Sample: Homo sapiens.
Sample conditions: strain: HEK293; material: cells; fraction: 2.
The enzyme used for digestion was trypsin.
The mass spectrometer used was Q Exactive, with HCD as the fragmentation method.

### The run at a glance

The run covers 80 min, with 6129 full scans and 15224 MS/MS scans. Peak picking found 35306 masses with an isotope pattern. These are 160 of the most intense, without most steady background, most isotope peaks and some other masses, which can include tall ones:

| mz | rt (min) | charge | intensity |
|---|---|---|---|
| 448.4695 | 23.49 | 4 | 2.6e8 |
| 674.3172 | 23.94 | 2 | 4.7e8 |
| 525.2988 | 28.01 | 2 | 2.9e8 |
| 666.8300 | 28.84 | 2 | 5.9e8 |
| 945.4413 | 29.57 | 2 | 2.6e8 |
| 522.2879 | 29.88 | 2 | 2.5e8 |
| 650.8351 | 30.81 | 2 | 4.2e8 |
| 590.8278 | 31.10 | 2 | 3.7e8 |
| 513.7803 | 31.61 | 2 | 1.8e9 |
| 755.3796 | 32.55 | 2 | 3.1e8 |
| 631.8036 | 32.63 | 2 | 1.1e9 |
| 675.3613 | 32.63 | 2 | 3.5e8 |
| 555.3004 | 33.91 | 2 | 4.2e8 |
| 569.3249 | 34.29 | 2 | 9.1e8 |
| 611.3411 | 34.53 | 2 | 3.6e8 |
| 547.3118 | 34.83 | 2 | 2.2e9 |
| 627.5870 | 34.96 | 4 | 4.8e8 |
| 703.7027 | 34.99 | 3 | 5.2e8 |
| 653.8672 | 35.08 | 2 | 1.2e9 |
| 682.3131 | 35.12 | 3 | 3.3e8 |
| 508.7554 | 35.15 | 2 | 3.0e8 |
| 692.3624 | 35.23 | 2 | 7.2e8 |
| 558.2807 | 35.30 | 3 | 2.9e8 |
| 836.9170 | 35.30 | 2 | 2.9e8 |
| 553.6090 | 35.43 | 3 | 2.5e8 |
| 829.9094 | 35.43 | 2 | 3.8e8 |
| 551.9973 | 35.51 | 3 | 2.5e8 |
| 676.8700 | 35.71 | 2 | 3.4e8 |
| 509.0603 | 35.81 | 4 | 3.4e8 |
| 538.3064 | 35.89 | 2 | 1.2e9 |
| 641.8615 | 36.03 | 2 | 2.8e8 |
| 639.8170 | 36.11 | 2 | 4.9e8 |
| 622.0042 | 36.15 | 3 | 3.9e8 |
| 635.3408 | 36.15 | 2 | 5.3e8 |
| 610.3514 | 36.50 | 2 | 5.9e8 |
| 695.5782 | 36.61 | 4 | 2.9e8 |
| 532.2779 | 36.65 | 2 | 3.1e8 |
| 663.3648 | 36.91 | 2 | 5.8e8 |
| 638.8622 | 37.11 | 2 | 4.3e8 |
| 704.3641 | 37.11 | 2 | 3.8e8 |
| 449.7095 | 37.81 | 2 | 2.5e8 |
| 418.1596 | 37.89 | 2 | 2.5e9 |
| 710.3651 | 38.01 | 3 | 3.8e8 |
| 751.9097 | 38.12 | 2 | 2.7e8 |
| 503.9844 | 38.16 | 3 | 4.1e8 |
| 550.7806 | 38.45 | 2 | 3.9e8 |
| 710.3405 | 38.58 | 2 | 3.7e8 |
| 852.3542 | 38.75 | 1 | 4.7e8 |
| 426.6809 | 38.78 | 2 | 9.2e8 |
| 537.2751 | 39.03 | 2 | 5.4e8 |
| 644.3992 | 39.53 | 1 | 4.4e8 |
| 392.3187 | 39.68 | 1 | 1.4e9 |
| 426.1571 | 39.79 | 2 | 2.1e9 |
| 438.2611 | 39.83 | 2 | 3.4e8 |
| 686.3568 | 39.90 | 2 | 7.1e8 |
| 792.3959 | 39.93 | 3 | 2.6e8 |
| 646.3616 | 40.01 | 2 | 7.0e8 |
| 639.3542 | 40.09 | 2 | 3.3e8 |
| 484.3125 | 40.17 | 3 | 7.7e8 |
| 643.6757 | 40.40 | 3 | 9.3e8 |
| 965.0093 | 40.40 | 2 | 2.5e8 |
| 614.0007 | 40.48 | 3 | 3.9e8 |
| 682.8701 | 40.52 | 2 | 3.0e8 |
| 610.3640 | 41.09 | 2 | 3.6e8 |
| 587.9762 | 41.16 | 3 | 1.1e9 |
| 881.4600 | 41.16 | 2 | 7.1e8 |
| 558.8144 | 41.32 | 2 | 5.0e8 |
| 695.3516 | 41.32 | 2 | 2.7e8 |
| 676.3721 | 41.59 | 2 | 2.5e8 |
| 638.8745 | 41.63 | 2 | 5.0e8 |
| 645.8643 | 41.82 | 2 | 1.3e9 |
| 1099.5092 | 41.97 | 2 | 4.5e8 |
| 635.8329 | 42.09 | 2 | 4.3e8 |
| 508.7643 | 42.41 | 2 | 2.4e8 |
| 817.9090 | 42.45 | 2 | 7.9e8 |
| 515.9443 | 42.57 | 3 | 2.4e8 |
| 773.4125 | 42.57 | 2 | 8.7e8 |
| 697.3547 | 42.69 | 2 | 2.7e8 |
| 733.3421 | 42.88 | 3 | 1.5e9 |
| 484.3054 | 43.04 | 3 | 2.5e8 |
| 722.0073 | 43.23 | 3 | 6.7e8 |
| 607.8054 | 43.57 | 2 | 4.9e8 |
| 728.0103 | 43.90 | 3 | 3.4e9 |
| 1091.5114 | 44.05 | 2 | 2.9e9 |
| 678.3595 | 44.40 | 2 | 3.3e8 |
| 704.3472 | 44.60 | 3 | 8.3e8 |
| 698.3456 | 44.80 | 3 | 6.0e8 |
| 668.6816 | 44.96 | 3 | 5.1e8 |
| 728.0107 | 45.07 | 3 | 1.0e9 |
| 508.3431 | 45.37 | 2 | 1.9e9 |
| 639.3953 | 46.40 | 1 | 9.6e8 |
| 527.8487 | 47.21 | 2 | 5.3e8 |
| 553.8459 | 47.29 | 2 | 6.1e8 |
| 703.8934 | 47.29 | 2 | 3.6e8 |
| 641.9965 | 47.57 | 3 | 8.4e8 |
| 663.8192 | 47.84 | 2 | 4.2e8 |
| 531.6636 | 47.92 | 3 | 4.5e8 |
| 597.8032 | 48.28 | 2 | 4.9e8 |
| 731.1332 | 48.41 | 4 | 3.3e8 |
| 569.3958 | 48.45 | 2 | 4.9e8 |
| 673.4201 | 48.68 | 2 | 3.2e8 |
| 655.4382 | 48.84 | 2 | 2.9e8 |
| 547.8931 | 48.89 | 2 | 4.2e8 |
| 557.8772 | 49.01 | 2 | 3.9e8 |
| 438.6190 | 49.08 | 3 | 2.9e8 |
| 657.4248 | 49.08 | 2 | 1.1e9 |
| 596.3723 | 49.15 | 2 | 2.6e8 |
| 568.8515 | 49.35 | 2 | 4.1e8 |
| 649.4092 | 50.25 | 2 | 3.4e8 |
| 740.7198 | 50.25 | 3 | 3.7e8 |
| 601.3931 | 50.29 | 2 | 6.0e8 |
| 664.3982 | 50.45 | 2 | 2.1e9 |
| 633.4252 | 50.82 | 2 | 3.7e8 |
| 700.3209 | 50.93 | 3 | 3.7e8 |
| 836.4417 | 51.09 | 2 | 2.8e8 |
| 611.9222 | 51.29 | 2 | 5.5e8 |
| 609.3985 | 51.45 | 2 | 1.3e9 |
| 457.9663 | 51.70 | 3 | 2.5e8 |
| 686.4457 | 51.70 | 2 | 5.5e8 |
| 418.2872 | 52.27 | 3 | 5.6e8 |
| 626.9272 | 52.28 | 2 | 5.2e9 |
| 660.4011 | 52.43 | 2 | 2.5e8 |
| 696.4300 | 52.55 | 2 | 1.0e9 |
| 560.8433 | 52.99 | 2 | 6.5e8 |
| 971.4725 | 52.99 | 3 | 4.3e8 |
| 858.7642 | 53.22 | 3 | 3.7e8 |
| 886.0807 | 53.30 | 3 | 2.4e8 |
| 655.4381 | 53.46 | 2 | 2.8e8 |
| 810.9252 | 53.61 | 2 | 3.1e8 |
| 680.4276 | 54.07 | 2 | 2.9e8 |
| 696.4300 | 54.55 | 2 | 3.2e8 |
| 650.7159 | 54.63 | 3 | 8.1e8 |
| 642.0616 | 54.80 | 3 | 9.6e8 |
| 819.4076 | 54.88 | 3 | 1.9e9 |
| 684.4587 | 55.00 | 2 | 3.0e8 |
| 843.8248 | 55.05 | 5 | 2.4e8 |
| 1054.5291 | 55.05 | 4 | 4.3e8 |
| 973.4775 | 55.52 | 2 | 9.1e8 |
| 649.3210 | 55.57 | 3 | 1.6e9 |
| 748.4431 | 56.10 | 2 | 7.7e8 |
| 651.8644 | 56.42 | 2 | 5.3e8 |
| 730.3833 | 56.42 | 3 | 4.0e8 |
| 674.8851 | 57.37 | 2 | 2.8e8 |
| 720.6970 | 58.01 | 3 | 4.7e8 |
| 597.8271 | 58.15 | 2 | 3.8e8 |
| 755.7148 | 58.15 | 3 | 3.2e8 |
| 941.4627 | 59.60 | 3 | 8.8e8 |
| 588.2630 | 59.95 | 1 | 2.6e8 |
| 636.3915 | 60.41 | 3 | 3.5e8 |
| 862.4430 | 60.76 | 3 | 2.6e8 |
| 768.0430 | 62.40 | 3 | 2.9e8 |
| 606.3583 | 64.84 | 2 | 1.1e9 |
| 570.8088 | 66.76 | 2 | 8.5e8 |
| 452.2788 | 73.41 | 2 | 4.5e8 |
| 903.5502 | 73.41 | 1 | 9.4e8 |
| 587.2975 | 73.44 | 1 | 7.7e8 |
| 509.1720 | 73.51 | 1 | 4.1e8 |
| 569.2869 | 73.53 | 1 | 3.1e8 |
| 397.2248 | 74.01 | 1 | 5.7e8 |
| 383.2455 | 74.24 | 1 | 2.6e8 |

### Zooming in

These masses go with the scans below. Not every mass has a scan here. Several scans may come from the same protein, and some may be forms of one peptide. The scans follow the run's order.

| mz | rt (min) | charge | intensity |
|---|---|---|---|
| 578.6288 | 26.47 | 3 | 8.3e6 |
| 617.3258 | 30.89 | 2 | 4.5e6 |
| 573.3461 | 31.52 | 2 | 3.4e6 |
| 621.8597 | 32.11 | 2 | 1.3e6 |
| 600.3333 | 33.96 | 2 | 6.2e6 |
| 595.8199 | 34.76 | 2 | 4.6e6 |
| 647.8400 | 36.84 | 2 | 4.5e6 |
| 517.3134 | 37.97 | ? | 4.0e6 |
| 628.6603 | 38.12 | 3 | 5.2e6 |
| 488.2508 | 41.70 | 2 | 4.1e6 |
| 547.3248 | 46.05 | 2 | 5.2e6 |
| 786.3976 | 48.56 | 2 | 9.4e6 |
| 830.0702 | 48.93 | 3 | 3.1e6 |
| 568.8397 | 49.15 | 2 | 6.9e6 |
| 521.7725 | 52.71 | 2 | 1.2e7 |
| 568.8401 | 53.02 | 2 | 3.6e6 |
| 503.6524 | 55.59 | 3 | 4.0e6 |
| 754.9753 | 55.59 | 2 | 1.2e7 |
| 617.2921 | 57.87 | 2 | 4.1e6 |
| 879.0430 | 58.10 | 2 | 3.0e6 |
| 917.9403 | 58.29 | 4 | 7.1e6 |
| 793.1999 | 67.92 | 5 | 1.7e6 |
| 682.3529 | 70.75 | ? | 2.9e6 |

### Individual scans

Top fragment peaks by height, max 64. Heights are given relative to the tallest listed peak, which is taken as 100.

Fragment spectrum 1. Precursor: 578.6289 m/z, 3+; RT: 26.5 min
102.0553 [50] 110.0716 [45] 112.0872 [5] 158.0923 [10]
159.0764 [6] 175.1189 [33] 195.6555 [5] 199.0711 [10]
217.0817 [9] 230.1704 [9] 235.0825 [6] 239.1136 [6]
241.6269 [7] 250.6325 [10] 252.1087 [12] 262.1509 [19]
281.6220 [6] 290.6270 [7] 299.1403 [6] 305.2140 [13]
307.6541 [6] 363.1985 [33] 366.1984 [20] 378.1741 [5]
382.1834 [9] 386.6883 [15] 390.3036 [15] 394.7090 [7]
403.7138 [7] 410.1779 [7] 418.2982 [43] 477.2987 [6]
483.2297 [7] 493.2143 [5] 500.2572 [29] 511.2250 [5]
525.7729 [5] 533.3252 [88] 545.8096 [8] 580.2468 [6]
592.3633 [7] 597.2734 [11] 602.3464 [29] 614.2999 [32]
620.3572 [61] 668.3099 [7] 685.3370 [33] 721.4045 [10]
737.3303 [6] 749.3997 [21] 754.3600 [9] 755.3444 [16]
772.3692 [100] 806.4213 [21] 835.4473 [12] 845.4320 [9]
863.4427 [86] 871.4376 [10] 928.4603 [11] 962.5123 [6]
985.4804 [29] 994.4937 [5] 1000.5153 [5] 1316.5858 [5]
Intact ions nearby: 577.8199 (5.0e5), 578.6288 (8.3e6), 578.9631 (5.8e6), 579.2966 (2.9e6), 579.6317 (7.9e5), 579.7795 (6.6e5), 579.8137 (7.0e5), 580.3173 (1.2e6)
Peptide: [+304.2071]-IDSEGGVSANHTSR
P(correct): 0.99
Identified fragments: 102.0553 imm E, 110.0716 imm H, 112.0872 imm R-NH3, 158.0923 y1-NH3+, 159.0764 int(SA), 175.1189 y1+, 199.0711 int(SE-H2O), 217.0817 int(SE), 239.1136 int(HT), 241.6269 y4-H2O++, 250.6325 y4++, 252.1087 int(NH), 262.1509 y2+, 299.1403 y5-NH3++, 305.2140 tag ion, 307.6541 y5++, 363.1985 y3+, 378.1741 y7-NH3++, 386.6883 y7++, 390.3036 a1+, 410.1779 int(SANH), 418.2982 b1+, 483.2297 y4-NH3+, 500.2572 y4+, 533.3252 b2+, 592.3633 a3+, 597.2734 y5-NH3+, 602.3464 b3-H2O+, 614.2999 y5+, 620.3572 b3+, 668.3099 y6-NH3+, 685.3370 y6+, 721.4045 a4+, 749.3997 b4+, 754.3600 y7-H2O+, 755.3444 y7-NH3+, 772.3692 y7+, 806.4213 b5+, 835.4473 a6+, 845.4320 b6-H2O+, 863.4427 b6+, 871.4376 y8+, 928.4603 y9+, 962.5123 b7+, 985.4804 y10+, 1316.5858 y13+

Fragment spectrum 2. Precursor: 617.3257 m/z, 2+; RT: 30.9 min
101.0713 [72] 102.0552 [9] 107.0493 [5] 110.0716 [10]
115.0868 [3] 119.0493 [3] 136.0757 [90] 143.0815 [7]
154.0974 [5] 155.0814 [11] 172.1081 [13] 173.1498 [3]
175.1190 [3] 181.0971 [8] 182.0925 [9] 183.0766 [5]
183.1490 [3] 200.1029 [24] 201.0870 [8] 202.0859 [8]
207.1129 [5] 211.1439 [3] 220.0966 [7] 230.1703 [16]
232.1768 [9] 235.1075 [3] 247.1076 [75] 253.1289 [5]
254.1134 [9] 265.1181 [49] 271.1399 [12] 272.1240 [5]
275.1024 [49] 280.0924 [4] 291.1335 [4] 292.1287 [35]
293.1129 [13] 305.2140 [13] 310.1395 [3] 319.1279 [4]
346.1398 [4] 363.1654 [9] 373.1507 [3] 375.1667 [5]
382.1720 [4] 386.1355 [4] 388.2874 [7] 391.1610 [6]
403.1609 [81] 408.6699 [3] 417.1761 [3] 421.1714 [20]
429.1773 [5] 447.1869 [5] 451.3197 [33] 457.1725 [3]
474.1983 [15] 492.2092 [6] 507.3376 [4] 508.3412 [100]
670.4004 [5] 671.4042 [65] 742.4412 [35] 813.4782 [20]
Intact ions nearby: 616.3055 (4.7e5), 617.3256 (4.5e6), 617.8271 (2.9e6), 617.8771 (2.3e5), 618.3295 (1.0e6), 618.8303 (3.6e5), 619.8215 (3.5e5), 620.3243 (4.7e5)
Peptide: EYQAAYGK[+304.2071]
P(correct): 0.99
Identified fragments: 101.0713 imm Q, 102.0552 a1+, 115.0868 int(AA-CO), 136.0757 imm Y, 143.0815 int(AA), 172.1081 int(QA-CO), 200.1029 int(QA), 207.1129 int(AY-CO), 235.1075 int(AY), 265.1181 a2+, 271.1399 int(QAA), 275.1024 b2-H2O+, 292.1287 int(YQ), 293.1129 b2+, 305.2140 tag ion, 363.1654 int(YQA), 403.1609 b3-H2O+, 421.1714 b3+, 451.3197 y1+, 474.1983 b4-H2O+, 492.2092 b4+, 508.3412 y2+, 671.4042 y3+, 742.4412 y4+, 813.4782 y5+

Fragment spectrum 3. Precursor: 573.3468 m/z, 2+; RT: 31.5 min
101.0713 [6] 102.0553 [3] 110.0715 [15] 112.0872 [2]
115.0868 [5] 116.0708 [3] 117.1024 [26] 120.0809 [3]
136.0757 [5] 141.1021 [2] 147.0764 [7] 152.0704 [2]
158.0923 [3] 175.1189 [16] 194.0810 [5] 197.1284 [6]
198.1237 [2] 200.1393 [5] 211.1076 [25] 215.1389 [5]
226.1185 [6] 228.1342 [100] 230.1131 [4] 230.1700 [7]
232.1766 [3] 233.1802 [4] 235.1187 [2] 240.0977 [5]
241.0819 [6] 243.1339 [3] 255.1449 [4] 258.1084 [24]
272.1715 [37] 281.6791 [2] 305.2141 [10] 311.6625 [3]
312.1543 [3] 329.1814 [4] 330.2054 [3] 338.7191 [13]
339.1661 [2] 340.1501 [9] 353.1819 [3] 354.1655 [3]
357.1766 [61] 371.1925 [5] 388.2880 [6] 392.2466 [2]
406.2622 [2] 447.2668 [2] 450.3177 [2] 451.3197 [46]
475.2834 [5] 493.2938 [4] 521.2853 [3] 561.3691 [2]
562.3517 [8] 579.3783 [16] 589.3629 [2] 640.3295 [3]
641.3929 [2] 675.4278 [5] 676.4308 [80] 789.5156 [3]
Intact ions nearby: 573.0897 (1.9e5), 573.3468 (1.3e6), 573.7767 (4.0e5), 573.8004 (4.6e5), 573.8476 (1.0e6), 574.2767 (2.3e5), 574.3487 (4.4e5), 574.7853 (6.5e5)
Peptide: VQEIPQK[+304.2071]
P(correct): 0.98
Identified fragments: 101.0713 imm Q, 102.0553 imm E, 198.1237 int(PQ-CO), 200.1393 a2+, 211.1076 b2-NH3+, 215.1389 int(EI-CO), 226.1185 int(PQ), 228.1342 b2+, 230.1131 int(QE-CO), 240.0977 int(QE-H2O), 243.1339 int(EI), 258.1084 int(QE), 305.2141 tag ion, 329.1814 a3+, 339.1661 b3-H2O+, 340.1501 b3-NH3+, 353.1819 int(QEI-H2O), 357.1766 b3+, 371.1925 int(QEI), 451.3197 y1+, 561.3691 y2-H2O+, 562.3517 y2-NH3+, 579.3783 y2+, 676.4308 y3+, 789.5156 y4+

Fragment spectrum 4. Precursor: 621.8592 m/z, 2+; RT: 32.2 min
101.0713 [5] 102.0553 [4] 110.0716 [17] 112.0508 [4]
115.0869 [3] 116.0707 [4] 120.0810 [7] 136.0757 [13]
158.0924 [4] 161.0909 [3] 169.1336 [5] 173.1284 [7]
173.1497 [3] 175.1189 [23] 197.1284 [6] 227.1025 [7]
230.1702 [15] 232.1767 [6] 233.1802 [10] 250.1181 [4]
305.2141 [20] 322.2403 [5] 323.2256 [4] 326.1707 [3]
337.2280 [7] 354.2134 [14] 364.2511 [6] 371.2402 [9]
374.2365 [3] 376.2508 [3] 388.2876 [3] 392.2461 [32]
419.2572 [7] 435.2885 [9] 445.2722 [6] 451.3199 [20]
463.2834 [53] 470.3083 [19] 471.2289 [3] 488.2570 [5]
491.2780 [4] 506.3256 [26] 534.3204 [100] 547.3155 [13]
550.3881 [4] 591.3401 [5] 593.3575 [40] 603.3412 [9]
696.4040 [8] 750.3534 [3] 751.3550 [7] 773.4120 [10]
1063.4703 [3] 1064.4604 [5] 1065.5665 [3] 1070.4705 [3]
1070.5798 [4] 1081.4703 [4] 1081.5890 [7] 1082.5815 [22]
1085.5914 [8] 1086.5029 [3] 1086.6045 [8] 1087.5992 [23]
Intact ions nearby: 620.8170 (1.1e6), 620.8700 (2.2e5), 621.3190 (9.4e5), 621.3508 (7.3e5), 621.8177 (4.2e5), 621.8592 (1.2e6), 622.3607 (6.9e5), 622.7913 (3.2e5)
Peptide: [+304.2071]-NQPEVPVR
P(correct): 0.98
Identified fragments: 101.0713 imm Q, 102.0553 imm E, 158.0924 y1-NH3+, 175.1189 y1+, 305.2141 tag ion, 354.2134 y3-NH3+, 371.2402 y3+, 419.2572 b1+, 470.3083 y4+, 547.3155 b2+, 696.4040 y6+, 773.4120 b4+

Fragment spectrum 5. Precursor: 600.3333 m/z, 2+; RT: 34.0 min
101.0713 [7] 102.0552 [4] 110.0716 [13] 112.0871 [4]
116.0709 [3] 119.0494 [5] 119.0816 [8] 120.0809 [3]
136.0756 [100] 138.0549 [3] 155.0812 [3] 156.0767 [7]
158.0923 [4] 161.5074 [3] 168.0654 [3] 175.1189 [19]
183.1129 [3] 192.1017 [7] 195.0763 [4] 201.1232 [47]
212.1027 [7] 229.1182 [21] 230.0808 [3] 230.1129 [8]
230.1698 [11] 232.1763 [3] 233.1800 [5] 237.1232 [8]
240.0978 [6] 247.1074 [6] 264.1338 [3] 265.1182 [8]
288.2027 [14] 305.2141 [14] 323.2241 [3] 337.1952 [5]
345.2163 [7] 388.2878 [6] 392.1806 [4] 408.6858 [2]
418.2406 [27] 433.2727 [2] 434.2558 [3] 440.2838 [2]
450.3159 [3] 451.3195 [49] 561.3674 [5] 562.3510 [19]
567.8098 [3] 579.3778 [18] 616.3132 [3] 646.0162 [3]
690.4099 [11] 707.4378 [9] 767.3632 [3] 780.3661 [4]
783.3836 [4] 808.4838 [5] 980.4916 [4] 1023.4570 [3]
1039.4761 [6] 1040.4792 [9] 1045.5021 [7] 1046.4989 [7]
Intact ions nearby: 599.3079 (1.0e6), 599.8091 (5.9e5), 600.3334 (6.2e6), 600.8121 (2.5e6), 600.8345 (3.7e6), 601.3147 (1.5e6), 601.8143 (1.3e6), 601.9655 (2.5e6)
Peptide: DLYTQQK[+304.2071]
P(correct): 0.98
Identified fragments: 101.0713 imm Q, 136.0756 imm Y, 201.1232 a2+, 212.1027 int(TQ-H2O), 229.1182 b2+, 230.1129 int(TQ), 237.1232 int(YT-CO), 247.1074 int(YT-H2O), 265.1182 int(YT), 305.2141 tag ion, 392.1806 b3+, 451.3195 y1+, 561.3674 y2-H2O+, 562.3510 y2-NH3+, 579.3778 y2+, 690.4099 y3-NH3+, 707.4378 y3+, 808.4838 y4+

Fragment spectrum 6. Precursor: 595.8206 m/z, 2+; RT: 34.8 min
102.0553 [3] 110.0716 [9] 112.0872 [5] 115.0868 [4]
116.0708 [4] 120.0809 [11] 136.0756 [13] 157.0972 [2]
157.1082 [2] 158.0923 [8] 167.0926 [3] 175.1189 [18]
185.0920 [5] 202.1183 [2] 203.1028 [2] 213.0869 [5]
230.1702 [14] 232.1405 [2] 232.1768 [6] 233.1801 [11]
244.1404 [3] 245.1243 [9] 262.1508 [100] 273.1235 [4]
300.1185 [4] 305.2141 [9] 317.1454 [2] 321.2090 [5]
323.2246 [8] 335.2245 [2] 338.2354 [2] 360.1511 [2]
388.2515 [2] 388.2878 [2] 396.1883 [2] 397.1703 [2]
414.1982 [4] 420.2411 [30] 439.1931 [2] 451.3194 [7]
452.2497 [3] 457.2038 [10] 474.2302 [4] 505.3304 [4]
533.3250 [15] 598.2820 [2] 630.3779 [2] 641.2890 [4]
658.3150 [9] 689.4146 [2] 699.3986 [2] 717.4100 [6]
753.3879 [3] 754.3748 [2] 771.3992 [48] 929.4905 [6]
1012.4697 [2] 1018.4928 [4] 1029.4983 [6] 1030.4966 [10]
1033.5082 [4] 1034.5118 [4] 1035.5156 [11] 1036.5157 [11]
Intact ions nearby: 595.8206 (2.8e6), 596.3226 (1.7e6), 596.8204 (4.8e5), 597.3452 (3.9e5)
Peptide: [+304.2071]-DLPSPDSR
P(correct): 0.99
Identified fragments: 112.0872 imm R-NH3, 157.0972 int(PS-CO), 157.1082 y1-H2O+, 158.0923 y1-NH3+, 175.1189 y1+, 185.0920 int(PS), 213.0869 int(PD), 244.1404 y2-H2O+, 245.1243 y2-NH3+, 262.1508 y2+, 300.1185 int(SPD), 305.2141 tag ion, 360.1511 y3-NH3+, 397.1703 int(PSPD), 420.2411 b1+, 457.2038 y4-NH3+, 474.2302 y4+, 505.3304 a2+, 533.3250 b2+, 630.3779 b3+, 641.2890 y6-NH3+, 658.3150 y6+, 689.4146 a4+, 699.3986 b4-H2O+, 717.4100 b4+, 753.3879 y7-H2O+, 754.3748 y7-NH3+, 771.3992 y7+, 929.4905 b6+

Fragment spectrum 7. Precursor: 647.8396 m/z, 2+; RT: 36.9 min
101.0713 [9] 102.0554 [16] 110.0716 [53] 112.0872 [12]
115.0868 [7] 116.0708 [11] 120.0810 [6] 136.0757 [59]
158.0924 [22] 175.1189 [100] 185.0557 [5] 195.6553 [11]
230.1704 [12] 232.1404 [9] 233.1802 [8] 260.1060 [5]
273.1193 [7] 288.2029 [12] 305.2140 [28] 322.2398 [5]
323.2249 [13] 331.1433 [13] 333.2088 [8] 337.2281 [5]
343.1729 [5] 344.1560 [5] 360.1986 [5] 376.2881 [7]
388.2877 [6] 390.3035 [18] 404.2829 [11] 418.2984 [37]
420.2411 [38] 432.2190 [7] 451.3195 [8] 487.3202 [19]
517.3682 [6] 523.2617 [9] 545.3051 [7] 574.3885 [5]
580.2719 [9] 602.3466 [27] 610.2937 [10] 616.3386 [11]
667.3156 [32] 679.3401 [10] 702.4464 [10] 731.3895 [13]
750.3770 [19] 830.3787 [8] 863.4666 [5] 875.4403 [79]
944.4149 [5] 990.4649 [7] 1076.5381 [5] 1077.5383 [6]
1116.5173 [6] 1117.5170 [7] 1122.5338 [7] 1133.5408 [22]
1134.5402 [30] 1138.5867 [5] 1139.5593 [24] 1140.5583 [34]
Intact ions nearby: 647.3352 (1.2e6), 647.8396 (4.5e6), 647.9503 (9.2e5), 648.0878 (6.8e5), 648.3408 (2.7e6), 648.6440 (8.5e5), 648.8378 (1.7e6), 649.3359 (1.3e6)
Peptide: [+304.2071]-N[+0.9840]C[+57.0215]VAIAADR
P(correct): 0.99
Identified fragments: 112.0872 imm R-NH3, 158.0924 y1-NH3+, 175.1189 y1+, 273.1193 y2-NH3+, 305.2140 tag ion, 331.1433 int(C[+57.0215]VA), 343.1729 y3-H2O+, 344.1560 y3-NH3+, 420.2411 b1+, 432.2190 y4+, 545.3051 y5+, 580.2719 b2+, 616.3386 y6+, 679.3401 b3+, 750.3770 b4+, 863.4666 b5+, 875.4403 y8+

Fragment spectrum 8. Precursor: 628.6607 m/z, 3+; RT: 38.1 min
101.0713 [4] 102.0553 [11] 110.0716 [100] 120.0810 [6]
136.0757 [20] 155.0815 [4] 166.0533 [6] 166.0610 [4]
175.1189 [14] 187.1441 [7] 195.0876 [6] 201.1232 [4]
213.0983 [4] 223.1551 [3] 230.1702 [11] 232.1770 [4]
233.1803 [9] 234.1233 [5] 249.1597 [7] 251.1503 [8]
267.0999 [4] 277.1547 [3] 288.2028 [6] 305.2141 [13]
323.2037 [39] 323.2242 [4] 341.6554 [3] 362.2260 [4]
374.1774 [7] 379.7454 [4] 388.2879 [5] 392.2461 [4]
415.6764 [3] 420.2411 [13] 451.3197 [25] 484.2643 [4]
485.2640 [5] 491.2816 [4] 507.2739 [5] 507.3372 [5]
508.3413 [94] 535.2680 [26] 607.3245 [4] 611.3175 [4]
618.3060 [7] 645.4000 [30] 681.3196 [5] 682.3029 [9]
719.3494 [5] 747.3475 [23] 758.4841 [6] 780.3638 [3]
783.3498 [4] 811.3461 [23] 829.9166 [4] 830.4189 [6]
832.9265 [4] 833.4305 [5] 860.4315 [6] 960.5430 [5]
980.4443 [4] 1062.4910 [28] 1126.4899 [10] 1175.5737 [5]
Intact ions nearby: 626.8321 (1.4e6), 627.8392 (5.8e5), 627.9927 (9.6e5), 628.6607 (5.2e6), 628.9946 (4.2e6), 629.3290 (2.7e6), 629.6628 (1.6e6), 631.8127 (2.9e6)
Peptide: [+304.2071]-DDM[+15.9949]ELSDLHGK[+304.2071]
P(correct): 0.99
Identified fragments: 102.0553 imm E, 110.0716 imm H, 195.0876 int(HG), 201.1232 int(LS), 223.1551 int(LH-CO), 251.1503 int(LH), 305.2141 tag ion, 323.2037 y3++, 379.7454 y4++, 392.2461 a1+, 420.2411 b1+, 451.3197 y1+, 507.2739 a2+, 508.3413 y2+, 535.2680 b2+, 607.3245 precursor-CH4SO+++, 618.3060 b3-CH4SO+, 645.4000 y3+, 682.3029 b3+, 747.3475 b4-CH4SO+, 758.4841 y4+, 783.3498 a4+, 811.3461 b4+, 860.4315 b5-CH4SO+, 960.5430 y6+, 1062.4910 b7-CH4SO+, 1126.4899 b7+, 1175.5737 b8-CH4SO+

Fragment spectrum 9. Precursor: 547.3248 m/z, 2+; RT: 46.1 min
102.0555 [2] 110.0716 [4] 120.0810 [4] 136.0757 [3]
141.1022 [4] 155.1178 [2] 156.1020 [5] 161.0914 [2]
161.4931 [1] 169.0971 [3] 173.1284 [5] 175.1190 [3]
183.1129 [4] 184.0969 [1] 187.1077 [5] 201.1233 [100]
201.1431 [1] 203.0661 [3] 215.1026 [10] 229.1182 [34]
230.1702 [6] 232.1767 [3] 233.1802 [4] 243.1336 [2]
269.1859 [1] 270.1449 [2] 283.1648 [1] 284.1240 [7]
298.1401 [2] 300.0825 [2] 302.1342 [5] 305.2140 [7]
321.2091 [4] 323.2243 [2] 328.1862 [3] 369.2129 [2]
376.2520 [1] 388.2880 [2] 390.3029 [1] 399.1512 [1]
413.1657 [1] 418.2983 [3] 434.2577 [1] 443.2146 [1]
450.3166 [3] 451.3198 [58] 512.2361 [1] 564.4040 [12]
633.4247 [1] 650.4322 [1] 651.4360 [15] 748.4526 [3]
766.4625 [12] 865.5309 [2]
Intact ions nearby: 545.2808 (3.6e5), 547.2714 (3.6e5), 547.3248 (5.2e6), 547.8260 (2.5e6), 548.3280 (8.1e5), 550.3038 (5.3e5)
Peptide: DIVDSIK[+304.2071]
P(correct): 0.50
Alternative assignments: DLVDSLK[+304.2071] (0.50)
Leucine and isoleucine cannot be told apart here.
Identified fragments (top candidate): 187.1077 int(VD-CO), 201.1233 a2+, 203.0661 int(DS), 215.1026 int(VD), 229.1182 b2+, 284.1240 int(VDS-H2O), 302.1342 int(VDS), 305.2140 tag ion, 328.1862 b3+, 443.2146 b4+, 451.3198 y1+, 512.2361 b5-H2O+, 564.4040 y2+, 633.4247 y3-H2O+, 651.4360 y3+, 748.4526 y4-H2O+, 766.4625 y4+, 865.5309 y5+

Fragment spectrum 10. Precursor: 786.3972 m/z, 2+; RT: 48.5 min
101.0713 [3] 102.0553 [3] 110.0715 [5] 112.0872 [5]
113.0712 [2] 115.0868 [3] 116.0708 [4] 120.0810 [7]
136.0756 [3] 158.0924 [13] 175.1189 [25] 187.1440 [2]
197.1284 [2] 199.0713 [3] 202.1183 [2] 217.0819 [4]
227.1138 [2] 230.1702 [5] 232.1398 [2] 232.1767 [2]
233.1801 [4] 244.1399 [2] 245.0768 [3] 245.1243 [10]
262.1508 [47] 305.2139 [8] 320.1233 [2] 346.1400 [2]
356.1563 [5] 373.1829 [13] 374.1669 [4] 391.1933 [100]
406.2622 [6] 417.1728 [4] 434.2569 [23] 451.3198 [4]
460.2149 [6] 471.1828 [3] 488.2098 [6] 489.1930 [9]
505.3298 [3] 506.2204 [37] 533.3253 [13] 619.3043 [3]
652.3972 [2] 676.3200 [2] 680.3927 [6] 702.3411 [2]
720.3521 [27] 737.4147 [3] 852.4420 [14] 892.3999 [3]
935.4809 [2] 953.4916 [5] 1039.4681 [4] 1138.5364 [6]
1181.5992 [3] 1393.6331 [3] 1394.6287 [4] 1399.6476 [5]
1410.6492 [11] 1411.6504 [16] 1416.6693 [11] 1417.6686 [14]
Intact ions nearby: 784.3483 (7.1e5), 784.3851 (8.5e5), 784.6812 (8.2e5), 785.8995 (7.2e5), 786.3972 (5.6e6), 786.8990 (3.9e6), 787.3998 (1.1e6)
Peptide: [+304.2071]-EVFGDTLN[+0.9840]ESR
P(correct): 0.99
Identified fragments: 102.0553 imm E, 112.0872 imm R-NH3, 120.0810 imm F, 158.0924 y1-NH3+, 175.1189 y1+, 199.0713 int(DT-H2O), 217.0819 int(DT), 244.1399 y2-H2O+, 245.0768 int(N[+0.9840]E), 245.1243 y2-NH3+, 262.1508 y2+, 305.2139 tag ion, 320.1233 int(FGD), 373.1829 y3-H2O+, 374.1669 y3-NH3+, 391.1933 y3+, 406.2622 a1+, 434.2569 b1+, 488.2098 y4-H2O+, 489.1930 y4-NH3+, 505.3298 a2+, 506.2204 y4+, 533.3253 b2+, 619.3043 y5+, 652.3972 a3+, 680.3927 b3+, 702.3411 y6-H2O+, 720.3521 y6+, 737.4147 b4+, 852.4420 b5+, 892.3999 y8+, 935.4809 b6-H2O+, 953.4916 b6+, 1039.4681 y9+, 1138.5364 y10+, 1181.5992 b8+

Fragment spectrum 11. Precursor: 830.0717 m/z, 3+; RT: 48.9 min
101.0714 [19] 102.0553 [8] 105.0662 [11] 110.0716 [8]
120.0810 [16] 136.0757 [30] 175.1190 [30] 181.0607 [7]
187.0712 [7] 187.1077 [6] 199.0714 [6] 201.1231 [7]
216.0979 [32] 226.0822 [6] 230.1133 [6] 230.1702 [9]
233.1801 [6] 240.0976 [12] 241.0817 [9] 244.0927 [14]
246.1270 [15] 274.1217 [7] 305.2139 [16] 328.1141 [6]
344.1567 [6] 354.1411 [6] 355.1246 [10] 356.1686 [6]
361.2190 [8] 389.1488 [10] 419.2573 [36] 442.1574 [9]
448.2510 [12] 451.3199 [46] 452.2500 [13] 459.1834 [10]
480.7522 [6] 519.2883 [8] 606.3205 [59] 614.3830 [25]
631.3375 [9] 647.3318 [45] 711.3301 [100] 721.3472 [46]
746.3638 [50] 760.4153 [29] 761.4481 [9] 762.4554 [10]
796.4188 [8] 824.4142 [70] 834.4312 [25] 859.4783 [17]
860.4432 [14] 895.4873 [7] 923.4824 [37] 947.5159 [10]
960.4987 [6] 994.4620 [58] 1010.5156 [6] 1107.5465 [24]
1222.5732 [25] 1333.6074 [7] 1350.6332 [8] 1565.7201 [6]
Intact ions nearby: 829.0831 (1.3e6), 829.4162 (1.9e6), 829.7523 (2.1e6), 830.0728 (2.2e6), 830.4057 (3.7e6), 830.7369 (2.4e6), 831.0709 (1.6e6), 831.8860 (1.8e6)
Peptide: [+304.2071]-M[+15.9949]GSDLVSQQDIC[+57.0215]IDSASSVR
P(correct): 0.99
Identified fragments: 101.0714 imm Q, 175.1190 y1+, 187.1077 int(VS), 216.0979 int(SQ), 244.0927 int(QD), 246.1270 int(IC[+57.0215]-CO), 274.1217 int(IC[+57.0215]), 305.2139 tag ion, 344.1567 int(SQQ), 361.2190 y3+, 389.1488 int(DIC[+57.0215]), 448.2510 y4+, 452.2500 b1+, 459.1834 int(SQQD), 519.2883 y5+, 606.3205 y6+, 647.3318 b4-CH4SO+, 711.3301 b4+, 721.3472 y7+, 760.4153 b5-CH4SO+, 796.4188 a5+, 824.4142 b5+, 834.4312 y8+, 859.4783 b6-CH4SO+, 895.4873 a6+, 923.4824 b6+, 994.4620 y9+, 1010.5156 b7+, 1107.5465 y10+, 1222.5732 y11+, 1333.6074 y12-NH3+, 1350.6332 y12+, 1565.7201 y14+

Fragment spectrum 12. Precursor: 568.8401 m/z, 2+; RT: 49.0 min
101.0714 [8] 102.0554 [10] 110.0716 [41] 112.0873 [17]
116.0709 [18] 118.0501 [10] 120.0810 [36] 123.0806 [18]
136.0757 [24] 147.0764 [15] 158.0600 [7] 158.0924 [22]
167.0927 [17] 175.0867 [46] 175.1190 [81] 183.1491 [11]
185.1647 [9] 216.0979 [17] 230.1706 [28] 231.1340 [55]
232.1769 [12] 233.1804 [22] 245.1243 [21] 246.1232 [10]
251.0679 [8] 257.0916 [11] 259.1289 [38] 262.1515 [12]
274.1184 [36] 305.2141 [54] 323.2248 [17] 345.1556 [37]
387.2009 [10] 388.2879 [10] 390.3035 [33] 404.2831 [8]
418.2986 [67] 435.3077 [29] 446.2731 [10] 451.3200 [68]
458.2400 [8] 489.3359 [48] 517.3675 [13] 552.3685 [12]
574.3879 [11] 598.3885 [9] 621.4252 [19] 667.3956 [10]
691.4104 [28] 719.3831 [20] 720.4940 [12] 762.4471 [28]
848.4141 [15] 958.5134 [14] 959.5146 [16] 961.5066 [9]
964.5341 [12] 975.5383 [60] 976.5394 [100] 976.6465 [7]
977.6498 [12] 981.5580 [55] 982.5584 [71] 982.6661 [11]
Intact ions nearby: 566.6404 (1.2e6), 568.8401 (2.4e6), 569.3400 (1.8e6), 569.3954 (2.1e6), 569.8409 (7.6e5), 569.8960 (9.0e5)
Peptide: [+304.2071]-LAAMASIR
P(correct): 0.90
Identified fragments: 112.0873 imm R-NH3, 158.0924 y1-NH3+, 175.1190 y1+, 305.2141 tag ion, 390.3035 a1+, 418.2986 b1+, 446.2731 y4+, 489.3359 b2+, 691.4104 b4+, 719.3831 y7+, 762.4471 b5+

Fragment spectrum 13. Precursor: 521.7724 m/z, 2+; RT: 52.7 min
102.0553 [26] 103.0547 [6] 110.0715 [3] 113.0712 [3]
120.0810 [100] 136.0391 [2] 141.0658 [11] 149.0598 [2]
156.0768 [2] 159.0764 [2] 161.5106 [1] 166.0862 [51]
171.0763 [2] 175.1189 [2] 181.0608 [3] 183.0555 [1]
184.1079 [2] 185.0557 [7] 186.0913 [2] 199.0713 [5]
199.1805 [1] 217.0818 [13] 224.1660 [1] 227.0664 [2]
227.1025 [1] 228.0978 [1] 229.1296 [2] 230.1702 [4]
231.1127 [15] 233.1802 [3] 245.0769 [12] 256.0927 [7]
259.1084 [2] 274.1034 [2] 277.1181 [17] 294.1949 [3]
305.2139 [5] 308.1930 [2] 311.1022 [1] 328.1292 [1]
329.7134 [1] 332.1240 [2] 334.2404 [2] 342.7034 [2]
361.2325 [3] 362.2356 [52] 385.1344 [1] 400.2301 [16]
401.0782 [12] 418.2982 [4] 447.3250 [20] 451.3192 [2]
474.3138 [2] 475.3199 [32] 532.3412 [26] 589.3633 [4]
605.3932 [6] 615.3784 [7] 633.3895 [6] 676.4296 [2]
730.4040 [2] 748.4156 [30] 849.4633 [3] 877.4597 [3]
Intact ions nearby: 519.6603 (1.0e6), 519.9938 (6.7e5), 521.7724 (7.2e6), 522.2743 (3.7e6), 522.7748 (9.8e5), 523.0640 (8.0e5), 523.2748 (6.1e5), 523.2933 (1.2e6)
Peptide: [+304.2071]-GIGTDEF
P(correct): 0.98
Identified fragments: 102.0553 imm E, 120.0810 imm F, 141.0658 int(GT-H2O), 159.0764 int(GT), 166.0862 y1+, 199.0713 int(TD-H2O), 217.0818 int(TD), 227.0664 int(DE-H2O), 245.0769 int(DE), 256.0927 int(GTD-H2O), 274.1034 int(GTD), 277.1181 y2-H2O+, 305.2139 tag ion, 334.2404 a1+, 362.2356 b1+, 447.3250 a2+, 475.3199 b2+, 532.3412 b3+, 605.3932 a4+, 615.3784 b4-H2O+, 633.3895 b4+, 730.4040 b5-H2O+, 748.4156 b5+, 849.4633 a6+, 877.4597 b6+

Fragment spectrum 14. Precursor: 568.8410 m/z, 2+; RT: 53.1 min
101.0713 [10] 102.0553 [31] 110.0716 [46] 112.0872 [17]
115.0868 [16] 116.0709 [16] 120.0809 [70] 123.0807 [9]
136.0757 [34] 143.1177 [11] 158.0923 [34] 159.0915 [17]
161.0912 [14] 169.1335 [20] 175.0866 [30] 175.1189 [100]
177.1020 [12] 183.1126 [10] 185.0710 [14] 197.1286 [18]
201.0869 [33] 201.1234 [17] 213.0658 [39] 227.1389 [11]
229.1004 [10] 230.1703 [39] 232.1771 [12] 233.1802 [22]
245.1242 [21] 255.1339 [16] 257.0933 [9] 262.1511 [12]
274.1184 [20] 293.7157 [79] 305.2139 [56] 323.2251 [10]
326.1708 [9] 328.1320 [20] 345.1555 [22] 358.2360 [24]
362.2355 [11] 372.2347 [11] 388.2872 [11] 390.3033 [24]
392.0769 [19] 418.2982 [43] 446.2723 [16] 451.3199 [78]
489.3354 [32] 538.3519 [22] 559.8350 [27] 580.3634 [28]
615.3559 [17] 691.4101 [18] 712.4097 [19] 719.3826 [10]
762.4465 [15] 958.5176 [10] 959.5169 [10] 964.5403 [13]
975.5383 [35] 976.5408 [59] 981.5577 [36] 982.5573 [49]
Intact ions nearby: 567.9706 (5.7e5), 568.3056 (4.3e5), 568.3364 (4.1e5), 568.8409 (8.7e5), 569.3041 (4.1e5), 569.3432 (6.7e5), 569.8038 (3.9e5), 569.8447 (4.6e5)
Same precursor as scan 12, but 4 min later. Recurring here: that scan's b1+, b2+, b4+, b5+, y1+, y4+ and y7+.
Peptide: [+304.2071]-LAAMASIR
P(correct): 0.90
Identified fragments: 112.0872 imm R-NH3, 158.0923 y1-NH3+, 175.1189 y1+, 305.2139 tag ion, 390.3033 a1+, 418.2982 b1+, 446.2723 y4+, 489.3354 b2+, 559.8350 precursor-H2O++, 691.4101 b4+, 719.3826 y7+, 762.4465 b5+

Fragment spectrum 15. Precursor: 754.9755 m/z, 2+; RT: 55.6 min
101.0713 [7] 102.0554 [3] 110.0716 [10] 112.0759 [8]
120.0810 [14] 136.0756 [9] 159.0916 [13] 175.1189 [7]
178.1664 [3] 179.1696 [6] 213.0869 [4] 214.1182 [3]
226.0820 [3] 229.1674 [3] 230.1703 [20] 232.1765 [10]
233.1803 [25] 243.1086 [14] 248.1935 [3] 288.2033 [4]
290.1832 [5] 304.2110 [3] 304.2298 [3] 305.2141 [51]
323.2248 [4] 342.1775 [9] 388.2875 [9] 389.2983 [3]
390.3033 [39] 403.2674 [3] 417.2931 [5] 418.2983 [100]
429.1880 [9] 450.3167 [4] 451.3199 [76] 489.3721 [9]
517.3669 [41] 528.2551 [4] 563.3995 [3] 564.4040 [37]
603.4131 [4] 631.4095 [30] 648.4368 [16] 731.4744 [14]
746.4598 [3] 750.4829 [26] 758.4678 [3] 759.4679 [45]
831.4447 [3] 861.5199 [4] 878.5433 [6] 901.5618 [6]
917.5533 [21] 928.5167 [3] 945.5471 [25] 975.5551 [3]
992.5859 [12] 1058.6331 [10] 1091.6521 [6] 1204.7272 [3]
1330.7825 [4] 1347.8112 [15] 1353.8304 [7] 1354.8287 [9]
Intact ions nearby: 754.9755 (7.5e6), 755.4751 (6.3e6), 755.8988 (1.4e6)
Peptide: [+304.2071]-LVNQWIK[+304.2071]
P(correct): 0.99
Identified fragments: 101.0713 imm Q, 159.0916 imm W, 214.1182 int(VN), 243.1086 int(NQ), 305.2141 tag ion, 342.1775 int(VNQ), 390.3033 a1+, 418.2983 b1+, 429.1880 int(NQW), 451.3199 y1+, 489.3721 a2+, 517.3669 b2+, 528.2551 int(VNQW), 564.4040 y2+, 603.4131 a3+, 631.4095 b3+, 731.4744 a4+, 746.4598 precursor-NH3++, 750.4829 y3+, 759.4679 b4+, 861.5199 y4-NH3+, 878.5433 y4+, 917.5533 a5+, 928.5167 b5-NH3+, 945.5471 b5+, 975.5551 y5-NH3+, 992.5859 y5+, 1058.6331 b6+, 1091.6521 y6+

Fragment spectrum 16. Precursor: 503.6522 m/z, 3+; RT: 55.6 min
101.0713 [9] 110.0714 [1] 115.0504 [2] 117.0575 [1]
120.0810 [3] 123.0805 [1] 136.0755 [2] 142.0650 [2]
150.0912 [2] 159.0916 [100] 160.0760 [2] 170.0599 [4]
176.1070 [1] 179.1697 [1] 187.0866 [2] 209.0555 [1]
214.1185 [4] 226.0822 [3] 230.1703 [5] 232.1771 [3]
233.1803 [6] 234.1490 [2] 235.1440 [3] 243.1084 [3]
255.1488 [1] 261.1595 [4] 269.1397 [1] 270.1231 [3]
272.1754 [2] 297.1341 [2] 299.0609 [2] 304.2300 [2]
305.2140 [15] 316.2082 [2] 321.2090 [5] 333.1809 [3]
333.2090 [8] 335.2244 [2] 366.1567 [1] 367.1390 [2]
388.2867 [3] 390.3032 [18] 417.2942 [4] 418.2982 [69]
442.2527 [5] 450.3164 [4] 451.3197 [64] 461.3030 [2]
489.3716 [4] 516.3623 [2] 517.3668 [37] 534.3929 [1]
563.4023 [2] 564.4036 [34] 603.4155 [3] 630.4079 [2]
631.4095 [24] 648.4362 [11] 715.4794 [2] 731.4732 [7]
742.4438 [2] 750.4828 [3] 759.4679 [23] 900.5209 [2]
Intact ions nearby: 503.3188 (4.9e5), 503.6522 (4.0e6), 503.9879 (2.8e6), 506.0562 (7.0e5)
Same neutral mass as scan 15, in a different charge state and at about the same time. The peaks in common include scan 15's b1+, b2+, b3+, b4+, y1+, y2+ and y3+.
Peptide: [+304.2071]-LVNQWIK[+304.2071]
P(correct): 0.98
Identified fragments: 101.0713 imm Q, 159.0916 imm W, 214.1185 int(VN), 243.1084 int(NQ), 305.2140 tag ion, 390.3032 a1+, 418.2982 b1+, 451.3197 y1+, 489.3716 a2+, 517.3668 b2+, 564.4036 y2+, 603.4155 a3+, 631.4095 b3+, 731.4732 a4+, 742.4438 b4-NH3+, 750.4828 y3+, 759.4679 b4+

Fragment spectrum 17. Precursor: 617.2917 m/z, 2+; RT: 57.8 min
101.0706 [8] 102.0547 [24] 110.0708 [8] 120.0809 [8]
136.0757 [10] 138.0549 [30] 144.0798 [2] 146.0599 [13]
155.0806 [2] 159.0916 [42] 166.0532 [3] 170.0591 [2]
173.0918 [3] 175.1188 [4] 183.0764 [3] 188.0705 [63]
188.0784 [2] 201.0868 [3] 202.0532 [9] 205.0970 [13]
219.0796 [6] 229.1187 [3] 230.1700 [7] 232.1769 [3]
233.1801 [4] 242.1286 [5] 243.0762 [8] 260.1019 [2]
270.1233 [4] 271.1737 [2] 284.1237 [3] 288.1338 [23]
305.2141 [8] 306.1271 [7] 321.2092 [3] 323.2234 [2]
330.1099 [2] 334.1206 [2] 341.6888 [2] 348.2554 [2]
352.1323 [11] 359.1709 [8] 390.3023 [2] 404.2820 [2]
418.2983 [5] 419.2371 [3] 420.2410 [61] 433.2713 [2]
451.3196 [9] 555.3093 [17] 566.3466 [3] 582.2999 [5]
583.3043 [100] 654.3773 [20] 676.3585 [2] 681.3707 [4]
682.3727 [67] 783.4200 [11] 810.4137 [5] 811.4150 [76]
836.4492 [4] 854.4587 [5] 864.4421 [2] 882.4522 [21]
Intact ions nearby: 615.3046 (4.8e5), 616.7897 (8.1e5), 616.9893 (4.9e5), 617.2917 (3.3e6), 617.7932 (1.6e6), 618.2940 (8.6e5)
Peptide: [+304.2071]-DYVEAM[+15.9949]W
P(correct): 0.99
Identified fragments: 102.0547 imm E, 136.0757 imm Y, 159.0916 imm W, 173.0918 int(EA-CO), 183.0764 int(EA-H2O), 201.0868 int(EA), 205.0970 y1+, 219.0796 int(AM[+15.9949]), 229.1187 int(VE), 288.1338 y2-CH4SO+, 305.2141 tag ion, 334.1206 y2-H2O+, 352.1323 y2+, 359.1709 y3-CH4SO+, 420.2410 b1+, 555.3093 a2+, 583.3043 b2+, 654.3773 a3+, 682.3727 b3+, 783.4200 a4+, 811.4150 b4+, 854.4587 a5+, 864.4421 b5-H2O+, 882.4522 b5+

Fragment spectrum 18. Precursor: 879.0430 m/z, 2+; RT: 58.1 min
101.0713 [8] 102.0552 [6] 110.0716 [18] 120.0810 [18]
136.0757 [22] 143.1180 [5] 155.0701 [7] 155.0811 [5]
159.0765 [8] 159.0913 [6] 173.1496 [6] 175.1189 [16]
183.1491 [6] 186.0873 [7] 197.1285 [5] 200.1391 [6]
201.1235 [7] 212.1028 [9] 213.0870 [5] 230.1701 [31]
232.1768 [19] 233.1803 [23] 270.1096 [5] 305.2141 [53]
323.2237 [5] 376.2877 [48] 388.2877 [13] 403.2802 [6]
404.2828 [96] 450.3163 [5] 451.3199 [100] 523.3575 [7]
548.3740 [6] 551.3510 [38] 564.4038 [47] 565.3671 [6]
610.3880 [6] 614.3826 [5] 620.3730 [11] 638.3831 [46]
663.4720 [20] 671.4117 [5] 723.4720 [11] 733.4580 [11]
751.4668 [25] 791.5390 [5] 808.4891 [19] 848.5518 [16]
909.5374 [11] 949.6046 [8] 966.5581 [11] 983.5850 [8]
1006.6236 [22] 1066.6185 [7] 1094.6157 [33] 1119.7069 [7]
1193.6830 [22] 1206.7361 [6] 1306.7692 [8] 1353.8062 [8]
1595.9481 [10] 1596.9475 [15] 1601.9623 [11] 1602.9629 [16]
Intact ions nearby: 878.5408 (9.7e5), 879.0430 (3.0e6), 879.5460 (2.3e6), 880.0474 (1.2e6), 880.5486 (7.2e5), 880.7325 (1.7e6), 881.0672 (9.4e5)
Peptide: EVFK[+304.2071]TQGVIK[+304.2071]
P(correct): 0.95
Identified fragments: 101.0713 imm Q, 102.0552 a1+, 120.0810 imm F, 201.1235 a2+, 305.2141 tag ion, 451.3199 y1+, 564.4038 y2+, 663.4720 y3+, 808.4891 b4+, 848.5518 y5+, 909.5374 b5+, 949.6046 y6+, 1066.6185 a7+, 1094.6157 b7+, 1193.6830 b8+, 1306.7692 b9+

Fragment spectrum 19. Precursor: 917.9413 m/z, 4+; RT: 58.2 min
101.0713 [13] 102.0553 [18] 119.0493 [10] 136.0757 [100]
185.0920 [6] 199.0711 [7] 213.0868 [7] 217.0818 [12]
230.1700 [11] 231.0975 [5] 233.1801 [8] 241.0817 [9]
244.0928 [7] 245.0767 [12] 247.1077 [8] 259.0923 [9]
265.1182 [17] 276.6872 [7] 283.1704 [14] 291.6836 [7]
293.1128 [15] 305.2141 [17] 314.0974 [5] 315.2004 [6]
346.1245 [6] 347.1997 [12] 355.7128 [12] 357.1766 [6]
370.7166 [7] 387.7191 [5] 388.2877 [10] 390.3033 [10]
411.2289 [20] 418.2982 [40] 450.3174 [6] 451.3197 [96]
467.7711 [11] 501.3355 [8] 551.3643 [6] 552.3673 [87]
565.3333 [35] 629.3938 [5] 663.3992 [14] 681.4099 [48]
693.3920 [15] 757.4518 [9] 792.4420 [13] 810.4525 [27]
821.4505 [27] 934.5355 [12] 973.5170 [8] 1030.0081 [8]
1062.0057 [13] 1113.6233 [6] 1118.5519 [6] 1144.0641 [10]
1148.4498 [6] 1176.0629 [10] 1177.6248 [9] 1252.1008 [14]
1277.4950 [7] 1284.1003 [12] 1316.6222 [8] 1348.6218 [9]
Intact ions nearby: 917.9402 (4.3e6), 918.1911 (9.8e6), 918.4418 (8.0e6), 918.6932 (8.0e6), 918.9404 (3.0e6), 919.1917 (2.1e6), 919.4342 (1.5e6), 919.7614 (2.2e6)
Peptide: [+304.2071]-LM[+15.9949]QQLQDLEEC[+57.0215]REELDTDEYEETK[+304.2071]
P(correct): 0.99
Identified fragments: 101.0713 imm Q, 102.0553 imm E, 136.0757 imm Y, 199.0711 int(DT-H2O), 213.0868 int(ET-H2O), 217.0818 int(DT), 231.0975 int(ET), 241.0817 int(EE-H2O), 244.0928 int(QD), 245.0767 int(DE), 259.0923 int(EE), 265.1182 int(EY-CO), 276.6872 y2++, 293.1128 int(EY), 305.2141 tag ion, 346.1245 int(TDE), 357.1766 int(LQD), 390.3033 a1+, 418.2982 b1+, 451.3197 y1+, 501.3355 b2-CH4SO+, 552.3673 y2+, 565.3333 b2+, 629.3938 b3-CH4SO+, 663.3992 y3-H2O+, 681.4099 y3+, 693.3920 b3+, 757.4518 b4-CH4SO+, 792.4420 y4-H2O+, 810.4525 y4+, 821.4505 b4+, 934.5355 b5+, 973.5170 y5+, 1062.0057 b14++, 1113.6233 b7-CH4SO+, 1118.5519 b15++, 1176.0629 b16++, 1177.6248 b7+, 1284.1003 b18++, 1348.6218 b19++

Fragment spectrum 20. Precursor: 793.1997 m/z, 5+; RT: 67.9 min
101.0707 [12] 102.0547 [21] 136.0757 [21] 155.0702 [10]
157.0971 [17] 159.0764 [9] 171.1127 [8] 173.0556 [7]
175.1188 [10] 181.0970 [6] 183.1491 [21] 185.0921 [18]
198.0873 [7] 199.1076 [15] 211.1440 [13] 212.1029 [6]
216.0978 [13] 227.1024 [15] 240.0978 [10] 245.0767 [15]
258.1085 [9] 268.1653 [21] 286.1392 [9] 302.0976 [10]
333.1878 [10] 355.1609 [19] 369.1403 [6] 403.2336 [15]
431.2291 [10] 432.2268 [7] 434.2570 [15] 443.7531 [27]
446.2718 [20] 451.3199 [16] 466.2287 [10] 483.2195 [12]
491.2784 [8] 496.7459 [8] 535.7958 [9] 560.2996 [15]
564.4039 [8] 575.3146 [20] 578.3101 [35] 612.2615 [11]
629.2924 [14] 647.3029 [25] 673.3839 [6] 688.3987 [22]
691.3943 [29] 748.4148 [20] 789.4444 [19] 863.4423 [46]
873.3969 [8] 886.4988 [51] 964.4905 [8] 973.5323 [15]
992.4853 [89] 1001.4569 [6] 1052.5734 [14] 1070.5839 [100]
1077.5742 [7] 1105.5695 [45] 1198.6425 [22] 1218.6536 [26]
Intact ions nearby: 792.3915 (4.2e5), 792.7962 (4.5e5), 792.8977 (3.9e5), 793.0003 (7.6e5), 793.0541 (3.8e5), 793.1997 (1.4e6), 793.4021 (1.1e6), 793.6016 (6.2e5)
Peptide: [+304.2071]-EGSLGDELLPLGYSEPEQQEGASAGAPSPTLELASR as its M+2 isotope
P(correct): 0.98
Identified fragments: 101.0707 imm Q, 102.0547 imm E, 136.0757 imm Y, 157.0971 int(PS-CO), 159.0764 int(AS), 171.1127 int(LG), 173.0556 int(GD), 175.1188 y1+, 181.0970 int(PT-H2O), 183.1491 int(LP-CO), 185.0921 int(PS), 198.0873 int(GAS-H2O), 199.1076 int(PT), 211.1440 int(LP), 216.0978 int(GAS), 227.1024 int(EP), 240.0978 int(EQ-H2O), 245.0767 int(DE), 258.1085 int(EQ), 268.1653 int(PLG), 286.1392 int(LGD), 302.0976 int(GDE), 333.1878 y3+, 355.1609 int(PEQ), 431.2291 int(PLGY), 434.2570 b1+, 443.7531 y8++, 446.2718 y4+, 483.2195 int(PEQQ), 491.2784 b2+, 535.7958 y10++, 560.2996 b3-H2O+, 575.3146 y5+, 578.3101 b3+, 612.2615 int(PEQQE), 647.3029 int(PLGYSE), 673.3839 b4-H2O+, 688.3987 y6+, 691.3943 b4+, 748.4148 b5+, 789.4444 y7+, 863.4423 b6+, 886.4988 y8+, 964.4905 a7+, 973.5323 y9+, 992.4853 b7+, 1052.5734 y10-H2O+, 1070.5839 y10+, 1077.5742 a8+, 1105.5695 b8+, 1198.6425 y12+, 1218.6536 b9+

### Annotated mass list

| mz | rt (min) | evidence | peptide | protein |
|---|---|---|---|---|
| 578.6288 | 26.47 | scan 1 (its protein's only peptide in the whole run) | [+304.2071]-IDSEGGVSANHTSR | HSD17B4 (rests on one peptide) |
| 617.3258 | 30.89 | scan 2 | EYQAAYGK[+304.2071] | ANXA3 |
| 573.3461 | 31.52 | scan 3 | VQEIPQK[+304.2071] | GMDS |
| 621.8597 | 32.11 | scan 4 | [+304.2071]-NQPEVPVR | TCF20 |
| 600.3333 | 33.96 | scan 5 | DLYTQQK[+304.2071] | LZIC |
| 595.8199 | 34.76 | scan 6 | [+304.2071]-DLPSPDSR | TCF20 |
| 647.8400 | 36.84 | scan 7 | [+304.2071]-N[+0.9840]C[+57.0215]VAIAADR | PSMB3 |
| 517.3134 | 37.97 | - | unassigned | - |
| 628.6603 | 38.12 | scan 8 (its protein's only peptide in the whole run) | [+304.2071]-DDM[+15.9949]ELSDLHGK[+304.2071] | PDPR (rests on one peptide) |
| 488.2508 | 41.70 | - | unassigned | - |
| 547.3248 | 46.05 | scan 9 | DIVDSIK[+304.2071] (I or L uncertain) | ANXA3 (or a close relative) |
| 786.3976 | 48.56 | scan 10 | [+304.2071]-EVFGDTLN[+0.9840]ESR | KCTD12 (or a close relative) |
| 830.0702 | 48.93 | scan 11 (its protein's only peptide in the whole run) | [+304.2071]-M[+15.9949]GSDLVSQQDIC[+57.0215]IDSASSVR | CAAP1 (rests on one peptide) |
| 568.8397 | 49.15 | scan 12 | [+304.2071]-LAAMASIR | MRPL13 |
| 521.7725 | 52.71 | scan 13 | [+304.2071]-GIGTDEF | ANXA3 |
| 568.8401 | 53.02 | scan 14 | [+304.2071]-LAAMASIR | MRPL13 |
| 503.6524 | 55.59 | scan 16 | [+304.2071]-LVNQWIK[+304.2071] | MSH2 |
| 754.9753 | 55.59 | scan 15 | [+304.2071]-LVNQWIK[+304.2071] | MSH2 |
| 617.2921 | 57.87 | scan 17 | [+304.2071]-DYVEAM[+15.9949]W | GMDS |
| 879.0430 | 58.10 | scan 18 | EVFK[+304.2071]TQGVIK[+304.2071] | MSH2 |
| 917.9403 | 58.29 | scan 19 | [+304.2071]-LM[+15.9949]QQLQDLEEC[+57.0215]REELDTDEYEETK[+304.2071] | LZIC |
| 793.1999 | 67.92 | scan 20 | [+304.2071]-EGSLGDELLPLGYSEPEQQEGASAGAPSPTLELASR as its M+2 isotope | KCTD12 |
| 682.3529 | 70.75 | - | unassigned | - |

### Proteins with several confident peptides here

- Scans 2, 9 and 13: 3 peptides of Annexin A3 (ANXA3, P12429). These scans cover residues 59-66, 223-229 and 264-270 of its 323 residues. 1 of the peptides could also come from a close relative.
- Scans 3 and 17: 2 peptides of GDP-mannose 4,6 dehydratase (GMDS, O60547). These scans cover residues 162-168 and 254-260 of its 372 residues.
- Scans 4 and 6: 2 peptides of Transcription factor 20 (TCF20, Q9UGU0). These scans cover residues 348-355 and 1319-1326 of its 1960 residues.
- Scans 5 and 19: 2 peptides of Protein LZIC (LZIC, Q8WZA0). These scans cover residues 23-46 and 125-131 of its 190 residues.
- Scans 10 and 20: 2 peptides of BTB/POZ domain-containing protein KCTD12 (KCTD12, Q96CX2). These scans cover residues 149-184 and 247-257 of its 325 residues. 1 of the peptides could also come from a close relative.
- Scans 15, 16 and 18: 2 peptides of DNA mismatch repair protein Msh2 (MSH2, P43246). These scans cover residues 56-65 and 341-347 of its 934 residues.